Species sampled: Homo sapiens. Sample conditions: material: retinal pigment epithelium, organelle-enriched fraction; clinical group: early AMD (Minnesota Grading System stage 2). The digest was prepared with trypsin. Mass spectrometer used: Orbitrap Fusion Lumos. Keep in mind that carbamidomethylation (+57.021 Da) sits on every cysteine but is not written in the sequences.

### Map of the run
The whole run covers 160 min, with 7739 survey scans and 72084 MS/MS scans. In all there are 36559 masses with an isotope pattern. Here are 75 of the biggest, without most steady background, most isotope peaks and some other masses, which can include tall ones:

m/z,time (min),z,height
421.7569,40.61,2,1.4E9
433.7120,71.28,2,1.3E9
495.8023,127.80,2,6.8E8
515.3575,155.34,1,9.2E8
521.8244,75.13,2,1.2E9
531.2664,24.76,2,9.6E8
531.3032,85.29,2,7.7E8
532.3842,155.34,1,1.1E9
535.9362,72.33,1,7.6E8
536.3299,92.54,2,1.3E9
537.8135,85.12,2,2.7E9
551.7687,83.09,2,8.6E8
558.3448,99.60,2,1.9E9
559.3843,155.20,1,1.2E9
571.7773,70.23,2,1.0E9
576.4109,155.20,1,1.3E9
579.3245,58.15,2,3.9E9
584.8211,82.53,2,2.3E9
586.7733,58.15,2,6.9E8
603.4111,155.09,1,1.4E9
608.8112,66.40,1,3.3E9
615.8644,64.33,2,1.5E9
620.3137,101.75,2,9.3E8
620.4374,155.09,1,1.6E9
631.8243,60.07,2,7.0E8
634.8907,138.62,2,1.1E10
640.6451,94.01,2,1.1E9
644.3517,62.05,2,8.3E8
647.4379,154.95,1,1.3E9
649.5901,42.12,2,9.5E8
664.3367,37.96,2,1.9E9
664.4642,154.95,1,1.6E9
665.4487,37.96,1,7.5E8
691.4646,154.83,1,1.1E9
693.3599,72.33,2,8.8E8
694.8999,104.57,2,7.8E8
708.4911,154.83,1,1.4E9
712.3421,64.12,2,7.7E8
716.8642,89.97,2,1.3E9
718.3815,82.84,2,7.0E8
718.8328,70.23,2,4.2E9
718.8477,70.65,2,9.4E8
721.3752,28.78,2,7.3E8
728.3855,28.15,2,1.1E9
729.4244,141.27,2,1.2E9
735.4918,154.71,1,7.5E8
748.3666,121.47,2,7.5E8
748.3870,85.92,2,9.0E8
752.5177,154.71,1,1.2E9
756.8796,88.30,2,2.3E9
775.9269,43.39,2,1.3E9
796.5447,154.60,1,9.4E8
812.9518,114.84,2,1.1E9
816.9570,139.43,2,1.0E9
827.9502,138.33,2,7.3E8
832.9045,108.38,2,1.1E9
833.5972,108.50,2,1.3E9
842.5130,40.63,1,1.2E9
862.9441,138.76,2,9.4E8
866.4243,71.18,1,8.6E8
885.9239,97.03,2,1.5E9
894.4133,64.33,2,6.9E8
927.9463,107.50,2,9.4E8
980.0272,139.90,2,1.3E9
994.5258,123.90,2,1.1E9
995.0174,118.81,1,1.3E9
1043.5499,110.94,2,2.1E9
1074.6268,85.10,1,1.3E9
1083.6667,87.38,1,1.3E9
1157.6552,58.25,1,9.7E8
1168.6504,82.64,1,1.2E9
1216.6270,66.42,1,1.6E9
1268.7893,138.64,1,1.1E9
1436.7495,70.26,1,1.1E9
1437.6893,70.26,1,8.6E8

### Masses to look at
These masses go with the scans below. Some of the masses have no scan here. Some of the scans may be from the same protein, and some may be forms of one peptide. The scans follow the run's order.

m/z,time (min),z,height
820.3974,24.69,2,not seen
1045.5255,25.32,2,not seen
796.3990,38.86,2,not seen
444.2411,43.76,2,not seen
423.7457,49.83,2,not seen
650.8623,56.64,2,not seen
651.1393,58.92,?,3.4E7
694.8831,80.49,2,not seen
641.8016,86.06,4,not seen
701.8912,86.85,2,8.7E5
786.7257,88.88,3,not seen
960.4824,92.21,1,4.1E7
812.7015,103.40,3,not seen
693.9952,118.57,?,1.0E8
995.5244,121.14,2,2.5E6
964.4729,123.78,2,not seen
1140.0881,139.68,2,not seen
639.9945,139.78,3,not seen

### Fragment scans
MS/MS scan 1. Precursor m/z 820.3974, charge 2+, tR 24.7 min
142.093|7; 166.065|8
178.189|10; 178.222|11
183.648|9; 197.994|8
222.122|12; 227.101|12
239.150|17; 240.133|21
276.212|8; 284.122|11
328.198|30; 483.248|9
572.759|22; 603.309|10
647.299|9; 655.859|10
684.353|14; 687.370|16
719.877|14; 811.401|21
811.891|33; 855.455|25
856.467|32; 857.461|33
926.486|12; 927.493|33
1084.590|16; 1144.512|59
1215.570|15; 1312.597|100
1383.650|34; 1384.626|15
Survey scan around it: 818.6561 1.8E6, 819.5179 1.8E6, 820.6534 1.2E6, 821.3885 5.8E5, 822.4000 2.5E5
Candidates, best first:
#1 QKAPAPEAEDEEVAR: 90%
Peak labels: 227.101 int PE, 239.150 b(2)-H2O, 240.133 b(2)-NH3, 328.198 b(3), 572.759 y(10)^2, 603.309 y(5), 811.401 prec-H2O^2, 811.891 prec-NH3^2, 1144.512 y(10), 1312.597 y(12), 1383.650 y(13)

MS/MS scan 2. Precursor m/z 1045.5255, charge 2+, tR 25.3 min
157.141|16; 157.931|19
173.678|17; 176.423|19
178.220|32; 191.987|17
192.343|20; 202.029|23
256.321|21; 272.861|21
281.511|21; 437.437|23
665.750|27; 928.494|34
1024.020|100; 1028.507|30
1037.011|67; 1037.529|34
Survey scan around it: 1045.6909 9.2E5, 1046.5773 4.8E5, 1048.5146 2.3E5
Candidates, best first: none found

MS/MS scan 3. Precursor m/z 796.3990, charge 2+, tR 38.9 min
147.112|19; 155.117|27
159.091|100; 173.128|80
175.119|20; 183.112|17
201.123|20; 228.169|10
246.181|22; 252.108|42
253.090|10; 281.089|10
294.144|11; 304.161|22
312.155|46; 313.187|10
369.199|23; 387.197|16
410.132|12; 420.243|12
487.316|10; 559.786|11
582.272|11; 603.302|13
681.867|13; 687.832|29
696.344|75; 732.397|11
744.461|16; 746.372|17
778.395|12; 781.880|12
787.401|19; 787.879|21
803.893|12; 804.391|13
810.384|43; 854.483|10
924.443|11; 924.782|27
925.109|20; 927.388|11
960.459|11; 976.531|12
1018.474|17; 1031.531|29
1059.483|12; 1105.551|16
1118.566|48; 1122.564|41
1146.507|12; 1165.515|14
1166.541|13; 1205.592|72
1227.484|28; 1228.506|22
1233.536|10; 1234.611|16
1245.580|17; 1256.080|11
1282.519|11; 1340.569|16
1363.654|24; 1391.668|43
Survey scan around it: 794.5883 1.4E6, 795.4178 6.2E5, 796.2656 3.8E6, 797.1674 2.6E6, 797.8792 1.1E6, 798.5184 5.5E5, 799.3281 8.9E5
Candidates, best first:
#1 TVWSSGDDKEQLVK: 99%
Peak labels: 147.112 y(1), 159.091 imm. W, 173.128 a(2), 183.112 b(2)-H2O, 201.123 b(2), 228.169 y(2)-H2O, 246.181 y(2), 387.197 b(3), 487.316 y(4), 559.786 y(10)^2, 603.302 y(11)^2, 687.832 y(12)-NH3^2, 696.344 y(12)^2, 744.461 y(6), 787.401 prec-H2O^2, 787.879 prec-NH3^2, 1031.531 y(9), 1118.566 y(10), 1205.592 y(11), 1233.536 b(11), 1391.668 y(12)

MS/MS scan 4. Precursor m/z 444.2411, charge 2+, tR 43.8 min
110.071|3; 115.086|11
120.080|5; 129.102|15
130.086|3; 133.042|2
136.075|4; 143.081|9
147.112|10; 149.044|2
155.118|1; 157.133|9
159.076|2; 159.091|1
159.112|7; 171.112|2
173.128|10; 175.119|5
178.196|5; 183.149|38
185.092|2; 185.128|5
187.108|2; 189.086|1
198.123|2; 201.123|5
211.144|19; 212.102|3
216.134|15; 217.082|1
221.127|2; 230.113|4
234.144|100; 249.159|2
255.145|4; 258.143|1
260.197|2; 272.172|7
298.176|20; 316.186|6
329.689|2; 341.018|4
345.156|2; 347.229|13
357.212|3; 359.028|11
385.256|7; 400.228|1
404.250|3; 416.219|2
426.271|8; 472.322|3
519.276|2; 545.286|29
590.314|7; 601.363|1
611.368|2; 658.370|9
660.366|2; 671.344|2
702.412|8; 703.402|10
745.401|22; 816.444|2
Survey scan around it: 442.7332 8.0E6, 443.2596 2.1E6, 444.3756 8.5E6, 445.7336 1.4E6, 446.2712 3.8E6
Candidates, best first:
#1 AASLCLPR: 99%
Peak labels: 115.086 a(2), 133.042 imm. C(cam), 143.081 b(2), 175.119 y(1), 212.102 b(3)-H2O, 230.113 b(3), 255.145 y(2)-NH3, 272.172 y(2), 329.689 y(5)^2, 385.256 y(3), 545.286 y(4), 658.370 y(5), 745.401 y(6), 816.444 y(7)
Another precursor seems to contribute: ALIADSGLK (2+, m/z 444.26): 147.112 y(1), 185.128 b(2), 260.197 y(2), 404.250 y(4), 519.276 y(5), 590.314 y(6), 703.402 y(7)

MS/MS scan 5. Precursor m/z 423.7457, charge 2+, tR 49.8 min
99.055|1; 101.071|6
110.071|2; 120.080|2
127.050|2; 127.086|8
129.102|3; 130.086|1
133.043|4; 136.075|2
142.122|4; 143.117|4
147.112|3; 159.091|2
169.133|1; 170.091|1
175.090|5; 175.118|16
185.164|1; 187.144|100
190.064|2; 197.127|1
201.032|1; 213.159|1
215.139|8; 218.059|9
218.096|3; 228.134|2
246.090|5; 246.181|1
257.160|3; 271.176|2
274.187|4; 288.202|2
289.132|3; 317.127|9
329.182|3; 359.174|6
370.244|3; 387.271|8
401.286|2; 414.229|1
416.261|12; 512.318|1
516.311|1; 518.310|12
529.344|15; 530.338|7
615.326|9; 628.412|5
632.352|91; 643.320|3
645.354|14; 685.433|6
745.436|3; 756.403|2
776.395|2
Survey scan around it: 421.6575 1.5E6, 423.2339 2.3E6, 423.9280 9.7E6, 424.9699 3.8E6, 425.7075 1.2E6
Candidates, best first:
#1 TINMLVR: 99%
Peak labels: 175.118 y(1), 185.164 int LV-CO, 187.144 a(2), 197.127 b(2)-H2O, 213.159 int LV, 215.139 b(2), 218.096 int NM-CO, 228.134 int IN, 246.090 int NM, 257.160 y(2)-NH3, 274.187 y(2), 329.182 b(3), 359.174 int INM, 370.244 y(3)-NH3, 387.271 y(3), 518.310 y(4), 615.326 y(5)-NH3, 632.352 y(5), 745.436 y(6)
Another precursor seems to contribute: CGVLGALR (2+, m/z 423.24): 218.059 b(2), 288.202 y(2), 317.127 b(3), 416.261 y(4), 529.344 y(5), 628.412 y(6), 685.433 y(7)

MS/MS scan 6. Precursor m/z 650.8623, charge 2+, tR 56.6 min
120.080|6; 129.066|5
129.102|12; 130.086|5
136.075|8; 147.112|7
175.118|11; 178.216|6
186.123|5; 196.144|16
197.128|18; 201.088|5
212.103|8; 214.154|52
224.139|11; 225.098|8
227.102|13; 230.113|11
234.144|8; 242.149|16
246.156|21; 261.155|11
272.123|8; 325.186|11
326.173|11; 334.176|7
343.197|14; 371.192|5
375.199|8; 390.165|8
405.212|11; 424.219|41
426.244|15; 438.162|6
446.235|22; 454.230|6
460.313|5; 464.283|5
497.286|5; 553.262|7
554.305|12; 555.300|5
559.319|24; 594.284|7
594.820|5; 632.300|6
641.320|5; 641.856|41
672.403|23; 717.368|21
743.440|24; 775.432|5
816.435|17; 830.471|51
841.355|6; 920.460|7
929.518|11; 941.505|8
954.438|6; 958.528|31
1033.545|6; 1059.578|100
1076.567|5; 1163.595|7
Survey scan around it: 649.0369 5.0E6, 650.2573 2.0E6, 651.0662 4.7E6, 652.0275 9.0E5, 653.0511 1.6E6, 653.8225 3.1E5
Candidates, best first:
#1 QITQSALLAEAR: 99%
Peak labels: 175.118 y(1), 201.088 int AE, 212.103 int TQ-H2O, 214.154 a(2), 224.139 b(2)-H2O, 230.113 int TQ, 242.149 b(2), 246.156 y(2), 325.186 b(3)-H2O, 326.173 b(3)-NH3, 343.197 b(3), 375.199 y(3), 446.235 y(4), 454.230 b(4)-NH3, 559.319 y(5), 641.856 prec-H2O^2, 672.403 y(6), 743.440 y(7), 830.471 y(8), 941.505 y(9)-NH3, 958.528 y(9), 1059.578 y(10)
Another precursor seems to contribute: AAEVLVYGAPPGR (2+, m/z 650.35): 272.123 b(3), 371.192 b(4), 426.244 y(4), 497.286 y(5), 554.305 y(6), 717.368 y(7), 816.435 y(8), 929.518 y(9)

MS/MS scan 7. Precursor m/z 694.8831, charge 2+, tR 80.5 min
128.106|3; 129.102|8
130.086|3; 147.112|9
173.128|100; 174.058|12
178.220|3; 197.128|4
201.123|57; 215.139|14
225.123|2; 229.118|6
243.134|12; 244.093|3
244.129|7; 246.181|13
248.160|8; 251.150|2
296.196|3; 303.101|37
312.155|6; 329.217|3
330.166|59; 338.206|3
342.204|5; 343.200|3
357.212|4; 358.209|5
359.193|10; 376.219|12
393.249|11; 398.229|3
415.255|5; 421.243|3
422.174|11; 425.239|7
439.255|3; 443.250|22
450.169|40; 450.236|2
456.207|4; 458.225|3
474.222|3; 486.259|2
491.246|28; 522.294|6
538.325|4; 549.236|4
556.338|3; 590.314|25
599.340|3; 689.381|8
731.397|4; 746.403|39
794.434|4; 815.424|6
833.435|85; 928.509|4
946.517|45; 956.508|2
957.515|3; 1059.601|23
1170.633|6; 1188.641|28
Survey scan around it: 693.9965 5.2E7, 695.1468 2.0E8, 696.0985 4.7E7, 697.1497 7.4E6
Candidates, best first:
#1 TVELLSGVVDQTK: 99%
Peak labels: 129.102 y(1)-H2O, 130.086 y(1)-NH3, 147.112 y(1), 173.128 a(2), 201.123 b(2), 215.139 int EL-CO, 225.123 int EL-H2O, 229.118 int VE, 243.134 int EL, 244.093 int DQ, 244.129 int SGV, 248.160 y(2), 312.155 b(3)-H2O, 330.166 b(3), 342.204 int VEL, 357.212 int LSGV, 358.209 y(3)-H2O, 359.193 y(3)-NH3, 376.219 y(3), 415.255 a(4), 425.239 b(4)-H2O, 443.250 b(4), 474.222 y(4)-NH3, 491.246 y(4), 538.325 b(5)-H2O, 556.338 b(5), 590.314 y(5), 689.381 y(6), 746.403 y(7), 815.424 y(8)-H2O, 833.435 y(8), 928.509 y(9)-H2O, 946.517 y(9), 1059.601 y(10), 1170.633 y(11)-H2O, 1188.641 y(11)

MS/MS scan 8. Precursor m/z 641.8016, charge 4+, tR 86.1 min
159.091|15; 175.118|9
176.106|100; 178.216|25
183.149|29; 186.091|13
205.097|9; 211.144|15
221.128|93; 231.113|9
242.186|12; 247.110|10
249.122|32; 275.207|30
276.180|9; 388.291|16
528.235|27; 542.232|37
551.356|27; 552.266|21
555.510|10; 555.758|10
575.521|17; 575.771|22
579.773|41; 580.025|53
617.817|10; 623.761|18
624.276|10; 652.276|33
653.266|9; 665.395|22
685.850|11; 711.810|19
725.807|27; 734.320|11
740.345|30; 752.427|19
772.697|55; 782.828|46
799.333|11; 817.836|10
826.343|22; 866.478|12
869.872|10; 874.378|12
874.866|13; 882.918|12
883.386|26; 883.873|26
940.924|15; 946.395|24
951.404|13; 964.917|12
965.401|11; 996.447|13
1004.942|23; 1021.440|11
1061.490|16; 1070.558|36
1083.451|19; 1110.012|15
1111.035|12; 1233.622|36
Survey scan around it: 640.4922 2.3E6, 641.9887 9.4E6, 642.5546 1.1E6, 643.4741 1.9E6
Candidates, best first:
#1 FTPPLEDSCFHYGFNSNYLKK: 99%
Peak labels: 221.128 a(2), 231.113 b(2)-H2O, 249.122 b(2), 275.207 y(2), 276.180 y(4)^2, 388.291 y(3), 551.356 y(4), 552.266 int PPLED, 555.510 y(18)^4, 555.758 y(18)^4+i, 579.773 y(19)^4, 580.025 y(19)^4+i, 665.395 y(5), 685.850 y(11)^2, 740.345 y(18)^3, 752.427 y(6), 772.697 y(19)^3, 866.478 y(7), 882.918 y(14)^2, 1004.942 y(16)^2, 1061.490 y(17)^2, 1070.558 y(9), 1110.012 y(18)^2, 1233.622 y(10)

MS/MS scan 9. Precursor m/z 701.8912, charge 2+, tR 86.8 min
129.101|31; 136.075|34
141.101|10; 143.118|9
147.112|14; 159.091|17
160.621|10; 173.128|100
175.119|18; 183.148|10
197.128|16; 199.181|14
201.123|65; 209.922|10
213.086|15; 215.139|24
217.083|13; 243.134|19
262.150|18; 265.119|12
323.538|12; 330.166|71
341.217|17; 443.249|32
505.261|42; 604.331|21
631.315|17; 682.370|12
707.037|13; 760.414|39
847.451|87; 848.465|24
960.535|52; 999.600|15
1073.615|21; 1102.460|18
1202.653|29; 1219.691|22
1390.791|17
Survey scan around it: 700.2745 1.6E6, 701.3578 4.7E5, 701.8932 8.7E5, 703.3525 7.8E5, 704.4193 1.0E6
Candidates, best first: no confident match

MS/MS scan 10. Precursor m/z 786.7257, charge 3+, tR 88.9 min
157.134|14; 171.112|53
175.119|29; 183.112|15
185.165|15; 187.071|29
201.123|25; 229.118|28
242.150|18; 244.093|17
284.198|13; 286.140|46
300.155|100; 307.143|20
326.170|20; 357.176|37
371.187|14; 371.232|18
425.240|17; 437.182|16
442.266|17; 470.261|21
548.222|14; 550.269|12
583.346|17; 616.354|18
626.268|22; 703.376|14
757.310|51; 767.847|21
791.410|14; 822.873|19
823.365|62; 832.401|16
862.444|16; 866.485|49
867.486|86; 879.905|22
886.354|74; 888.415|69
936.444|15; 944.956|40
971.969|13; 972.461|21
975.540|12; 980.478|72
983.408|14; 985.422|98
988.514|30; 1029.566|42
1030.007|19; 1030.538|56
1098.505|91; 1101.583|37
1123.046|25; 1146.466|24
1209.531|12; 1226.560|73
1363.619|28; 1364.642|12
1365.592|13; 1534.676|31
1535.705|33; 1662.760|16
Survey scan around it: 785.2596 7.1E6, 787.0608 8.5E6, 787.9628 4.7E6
Candidates, best first:
#1 LGEVALLQGNHQIVEMCYQR: 99%
Peak labels: 171.112 b(2), 175.119 y(1), 187.071 int GE, 201.123 int EV-CO, 229.118 int EV, 242.150 int LQ, 284.198 int VAL, 286.140 int GEV, 300.155 b(3), 357.176 int GEVA, 442.266 a(5), 470.261 b(5), 583.346 b(6), 626.268 y(4), 757.310 y(5), 767.847 y(12)^2, 822.873 y(13)-H2O^2, 823.365 y(13)-NH3^2, 879.905 y(14)-NH3^2, 886.354 y(6), 888.415 y(14)^2, 936.444 y(15)-NH3^2, 944.956 y(15)^2, 971.969 y(16)-NH3^2, 980.478 y(16)^2, 985.422 y(7), 1030.007 y(17)^2, 1098.505 y(8), 1123.046 y(19)^2, 1209.531 y(9)-NH3, 1226.560 y(9), 1363.619 y(10), 1534.676 y(12), 1662.760 y(13)

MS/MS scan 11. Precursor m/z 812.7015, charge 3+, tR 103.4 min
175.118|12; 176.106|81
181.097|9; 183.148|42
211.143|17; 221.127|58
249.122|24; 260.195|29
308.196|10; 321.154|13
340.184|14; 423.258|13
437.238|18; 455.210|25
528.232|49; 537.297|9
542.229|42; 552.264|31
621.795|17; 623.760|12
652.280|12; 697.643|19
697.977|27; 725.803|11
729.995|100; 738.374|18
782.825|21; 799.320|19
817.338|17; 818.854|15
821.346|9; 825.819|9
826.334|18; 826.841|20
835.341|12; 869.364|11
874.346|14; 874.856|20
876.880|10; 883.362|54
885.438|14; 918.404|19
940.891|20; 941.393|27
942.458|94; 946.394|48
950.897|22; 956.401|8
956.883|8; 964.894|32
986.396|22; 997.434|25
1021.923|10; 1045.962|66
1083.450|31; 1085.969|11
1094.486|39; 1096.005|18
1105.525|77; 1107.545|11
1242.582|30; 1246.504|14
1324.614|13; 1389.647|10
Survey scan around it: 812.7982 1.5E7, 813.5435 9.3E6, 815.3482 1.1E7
Against scan 8, the neutral mass is about 128.09 Da lighter. Recurring here: scan 8's b(2). Shifted by that mass: scan 8's y(3) to 260.195 (y(2) here), y(4) to 423.258 (y(3) here), y(5) to 537.297 (y(4) here), y(7) to 738.374 (y(6) here), y(9) to 942.458 (y(8) here).
Candidates, best first:
#1 FTPPLEDSCFHYGFNSNYLK: 99%
Peak labels: 221.127 a(2), 249.122 b(2), 260.195 y(2), 308.196 int PPL, 340.184 int PLE, 423.258 y(3), 437.238 int PPLE, 455.210 int PLED, 537.297 y(4), 552.264 int PPLED, 621.795 y(10)^2, 697.643 y(17)^3, 697.977 y(17)^3+i, 729.995 y(18)^3, 738.374 y(6), 818.854 y(13)^2, 885.438 y(7), 940.891 y(15)^2, 941.393 b(16)-H2O^2, 942.458 y(8), 997.434 y(16)^2, 1045.962 y(17)^2, 1085.969 y(18)-NH3^2, 1094.486 y(18)^2, 1105.525 y(9), 1242.582 y(10), 1389.647 y(11)

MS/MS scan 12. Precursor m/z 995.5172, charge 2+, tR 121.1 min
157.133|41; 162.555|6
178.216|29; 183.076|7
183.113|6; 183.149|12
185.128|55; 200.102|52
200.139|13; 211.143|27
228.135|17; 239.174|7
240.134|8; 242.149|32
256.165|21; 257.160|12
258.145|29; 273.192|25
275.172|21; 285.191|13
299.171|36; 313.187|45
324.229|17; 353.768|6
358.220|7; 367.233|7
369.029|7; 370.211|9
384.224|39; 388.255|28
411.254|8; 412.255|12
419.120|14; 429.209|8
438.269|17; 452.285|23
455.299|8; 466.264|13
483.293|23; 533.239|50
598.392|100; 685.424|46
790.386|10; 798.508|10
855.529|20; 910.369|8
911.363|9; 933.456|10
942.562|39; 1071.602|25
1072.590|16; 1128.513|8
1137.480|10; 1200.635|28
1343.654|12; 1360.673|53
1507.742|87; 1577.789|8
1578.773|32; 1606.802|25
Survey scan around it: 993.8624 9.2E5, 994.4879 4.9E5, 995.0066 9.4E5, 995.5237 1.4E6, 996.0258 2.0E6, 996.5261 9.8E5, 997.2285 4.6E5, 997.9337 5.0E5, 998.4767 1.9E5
Candidates, best first:
#1 ALAQVFCEESGLSPLLQK: 99%
Peak labels: 157.133 a(2), 183.149 int PL-CO, 185.128 b(2), 200.102 int AQ, 200.139 int QV-CO, 211.143 int PL, 228.135 int QV, 242.149 int LQ, 256.165 b(3), 257.160 y(2)-H2O, 258.145 y(2)-NH3, 275.172 y(2), 299.171 int AQV, 313.187 int LAQ, 324.229 int PLL, 384.224 b(4), 388.255 y(3), 412.255 int LAQV, 419.120 int CEE, 452.285 int PLLQ, 455.299 a(5), 466.264 b(5)-NH3, 483.293 b(5), 598.392 y(5), 685.424 y(6), 790.386 b(7), 798.508 y(7), 855.529 y(8), 942.562 y(9), 1071.602 y(10), 1200.635 y(11), 1343.654 y(12)-NH3, 1360.673 y(12), 1507.742 y(13), 1606.802 y(14)

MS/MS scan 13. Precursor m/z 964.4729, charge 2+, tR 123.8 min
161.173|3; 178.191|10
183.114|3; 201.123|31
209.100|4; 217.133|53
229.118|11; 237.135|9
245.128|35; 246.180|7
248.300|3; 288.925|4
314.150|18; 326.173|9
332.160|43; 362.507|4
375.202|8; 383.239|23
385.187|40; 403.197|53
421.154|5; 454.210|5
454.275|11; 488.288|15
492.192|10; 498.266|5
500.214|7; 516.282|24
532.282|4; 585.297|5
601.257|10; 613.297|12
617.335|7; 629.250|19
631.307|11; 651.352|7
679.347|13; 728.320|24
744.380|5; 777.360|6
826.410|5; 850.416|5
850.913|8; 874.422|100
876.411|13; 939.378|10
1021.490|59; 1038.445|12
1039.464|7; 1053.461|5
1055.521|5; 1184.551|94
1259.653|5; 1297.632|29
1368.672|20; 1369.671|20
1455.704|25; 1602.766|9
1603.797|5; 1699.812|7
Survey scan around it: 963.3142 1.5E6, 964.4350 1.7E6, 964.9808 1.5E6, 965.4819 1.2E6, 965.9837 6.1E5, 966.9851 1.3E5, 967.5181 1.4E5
Candidates, best first:
#1 DIPFSAIYFPCYAHVK: 99%
Peak labels: 201.123 a(2), 217.133 int PF-CO, 229.118 b(2), 237.135 int HV, 245.128 int PF, 246.180 y(2), 314.150 int PFS-H2O, 326.173 b(3), 332.160 int PFS, 383.239 y(3), 403.197 int PFSA, 421.154 int PCY, 454.275 y(4), 492.192 int PCYA, 516.282 int PFSAI, 613.297 b(6)-H2O, 617.335 y(5), 629.250 int PCYAH, 631.307 b(6), 679.347 int PFSAIY, 728.320 int PCYAHV, 777.360 y(6), 850.416 y(14)^2, 850.913 y(14)^2+i, 874.422 y(7), 1021.490 y(8), 1184.551 y(9), 1297.632 y(10), 1368.672 y(11), 1369.671 y(11)+i, 1455.704 y(12), 1602.766 y(13), 1699.812 y(14)

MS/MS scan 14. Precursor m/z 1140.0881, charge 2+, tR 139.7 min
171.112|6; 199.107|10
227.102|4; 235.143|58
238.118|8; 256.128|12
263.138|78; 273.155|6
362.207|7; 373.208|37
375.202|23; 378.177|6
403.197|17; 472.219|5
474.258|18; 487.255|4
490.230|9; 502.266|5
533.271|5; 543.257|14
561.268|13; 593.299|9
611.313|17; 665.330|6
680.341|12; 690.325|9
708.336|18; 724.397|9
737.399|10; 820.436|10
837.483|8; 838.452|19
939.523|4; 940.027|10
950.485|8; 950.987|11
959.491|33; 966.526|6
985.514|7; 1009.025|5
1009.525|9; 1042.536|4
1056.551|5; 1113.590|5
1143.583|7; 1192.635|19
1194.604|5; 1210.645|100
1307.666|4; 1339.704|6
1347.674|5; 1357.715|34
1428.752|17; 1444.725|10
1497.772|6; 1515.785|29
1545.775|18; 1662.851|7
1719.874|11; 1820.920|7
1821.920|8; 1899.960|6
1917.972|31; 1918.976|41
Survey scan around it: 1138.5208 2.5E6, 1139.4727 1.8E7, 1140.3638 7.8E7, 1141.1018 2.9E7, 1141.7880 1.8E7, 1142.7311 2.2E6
Candidates, best first:
#1 VYVPTGFSAFPFELLHTPEK: 99%
Peak labels: 171.112 int PT-CO, 199.107 int PT, 227.102 int PE, 235.143 a(2), 238.118 int PTG-H2O, 256.128 int PTG, 263.138 b(2), 362.207 b(3), 373.208 y(3), 403.197 int PTGF, 474.258 y(4), 487.255 int PFEL, 490.230 int PTGFS, 561.268 int PTGFSA, 593.299 y(5)-H2O, 611.313 y(5), 724.397 y(6), 737.399 int PFELLH, 837.483 y(7), 950.485 y(17)-H2O^2, 950.987 y(17)-H2O^2+i, 959.491 y(17)^2, 966.526 y(8), 1009.025 y(18)^2, 1009.525 y(18)^2+i, 1113.590 y(9), 1192.635 y(10)-H2O, 1210.645 y(10), 1339.704 y(11)-H2O, 1357.715 y(11), 1428.752 y(12), 1497.772 y(13)-H2O, 1515.785 y(13), 1662.851 y(14), 1719.874 y(15), 1820.920 y(16), 1821.920 y(16)+i, 1899.960 y(17)-H2O, 1917.972 y(17), 1918.976 y(17)+i

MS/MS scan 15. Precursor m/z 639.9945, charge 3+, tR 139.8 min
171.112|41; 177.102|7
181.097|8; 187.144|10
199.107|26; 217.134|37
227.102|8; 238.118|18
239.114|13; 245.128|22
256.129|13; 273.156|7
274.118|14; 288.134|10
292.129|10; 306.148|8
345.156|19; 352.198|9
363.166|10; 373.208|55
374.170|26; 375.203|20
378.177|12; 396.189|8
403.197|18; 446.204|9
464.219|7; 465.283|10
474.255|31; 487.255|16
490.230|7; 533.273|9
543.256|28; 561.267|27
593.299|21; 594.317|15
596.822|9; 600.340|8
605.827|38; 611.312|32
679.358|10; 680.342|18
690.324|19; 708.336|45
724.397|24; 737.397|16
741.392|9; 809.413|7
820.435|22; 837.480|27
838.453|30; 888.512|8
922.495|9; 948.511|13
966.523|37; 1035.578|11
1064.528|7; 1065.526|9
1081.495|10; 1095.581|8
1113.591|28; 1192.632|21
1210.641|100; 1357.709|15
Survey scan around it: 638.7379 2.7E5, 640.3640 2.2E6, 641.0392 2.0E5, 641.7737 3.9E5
Against scan 14, this peptide measures about 361.20 Da lighter. Shared peaks include scan 14's y(4), y(5), y(6), y(7), y(8), y(9), y(10) and y(11).
Candidates, best first:
#1 PTGFSAFPFELLHTPEK: 99%
Peak labels: 171.112 a(2), 181.097 b(2)-H2O, 199.107 b(2), 217.134 int FP-CO, 227.102 int PE, 238.118 b(3)-H2O, 239.114 int HT, 245.128 int FP, 256.129 b(3), 274.118 int GFS-H2O, 292.129 int GFS, 352.198 int LHT, 363.166 int GFSA, 373.208 y(3), 374.170 int PFE, 375.203 a(4), 403.197 b(4), 465.283 int LLHT, 474.255 y(4), 487.255 int PFEL, 490.230 b(5), 533.273 a(6), 543.256 b(6)-H2O, 561.267 b(6), 593.299 y(5)-H2O, 596.822 y(10)-H2O^2, 600.340 int PFELL, 605.827 y(10)^2, 611.312 y(5), 679.358 y(11)^2, 680.342 a(7), 690.324 b(7)-H2O, 708.336 b(7), 724.397 y(6), 737.397 int PFELLH, 837.480 y(7), 948.511 y(8)-H2O, 966.523 y(8), 1081.495 b(10), 1095.581 y(9)-H2O, 1113.591 y(9), 1192.632 y(10)-H2O, 1210.641 y(10), 1357.709 y(11)

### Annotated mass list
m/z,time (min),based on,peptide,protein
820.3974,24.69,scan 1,QKAPAPEAEDEEVAR,RDH13
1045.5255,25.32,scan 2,no label,-
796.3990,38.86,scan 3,TVWSSGDDKEQLVK,SPINT2
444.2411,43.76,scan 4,AASLCLPR,P2RX4
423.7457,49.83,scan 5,TINMLVR,LSS
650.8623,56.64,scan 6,QITQSALLAEAR,PRKDC
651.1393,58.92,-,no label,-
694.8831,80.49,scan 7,TVELLSGVVDQTK,SLC25A13
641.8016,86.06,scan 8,FTPPLEDSCFHYGFNSNYLKK,EPHX1
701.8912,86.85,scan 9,no label,-
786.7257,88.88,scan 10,LGEVALLQGNHQIVEMCYQR,COPA
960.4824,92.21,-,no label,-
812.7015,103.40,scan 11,FTPPLEDSCFHYGFNSNYLK,EPHX1
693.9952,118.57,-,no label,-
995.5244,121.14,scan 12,ALAQVFCEESGLSPLLQK,SCFD2
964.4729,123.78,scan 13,DIPFSAIYFPCYAHVK,SLC25A13
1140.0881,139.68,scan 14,VYVPTGFSAFPFELLHTPEK,EPHX1
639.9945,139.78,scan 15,PTGFSAFPFELLHTPEK,EPHX1

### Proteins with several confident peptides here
- Scans 7 and 13: 2 peptides of Electrogenic aspartate/glutamate antiporter SLC25A13, mitochondrial (SLC25A13, Q9UJS0). These scans cover residues 57-69 and 493-508 of its 675 residues.
- Scans 8, 11, 14 and 15: 4 peptides of Epoxide hydrolase 1 (EPHX1, P07099). These scans cover residues 72-92 and 392-411 of its 455 residues.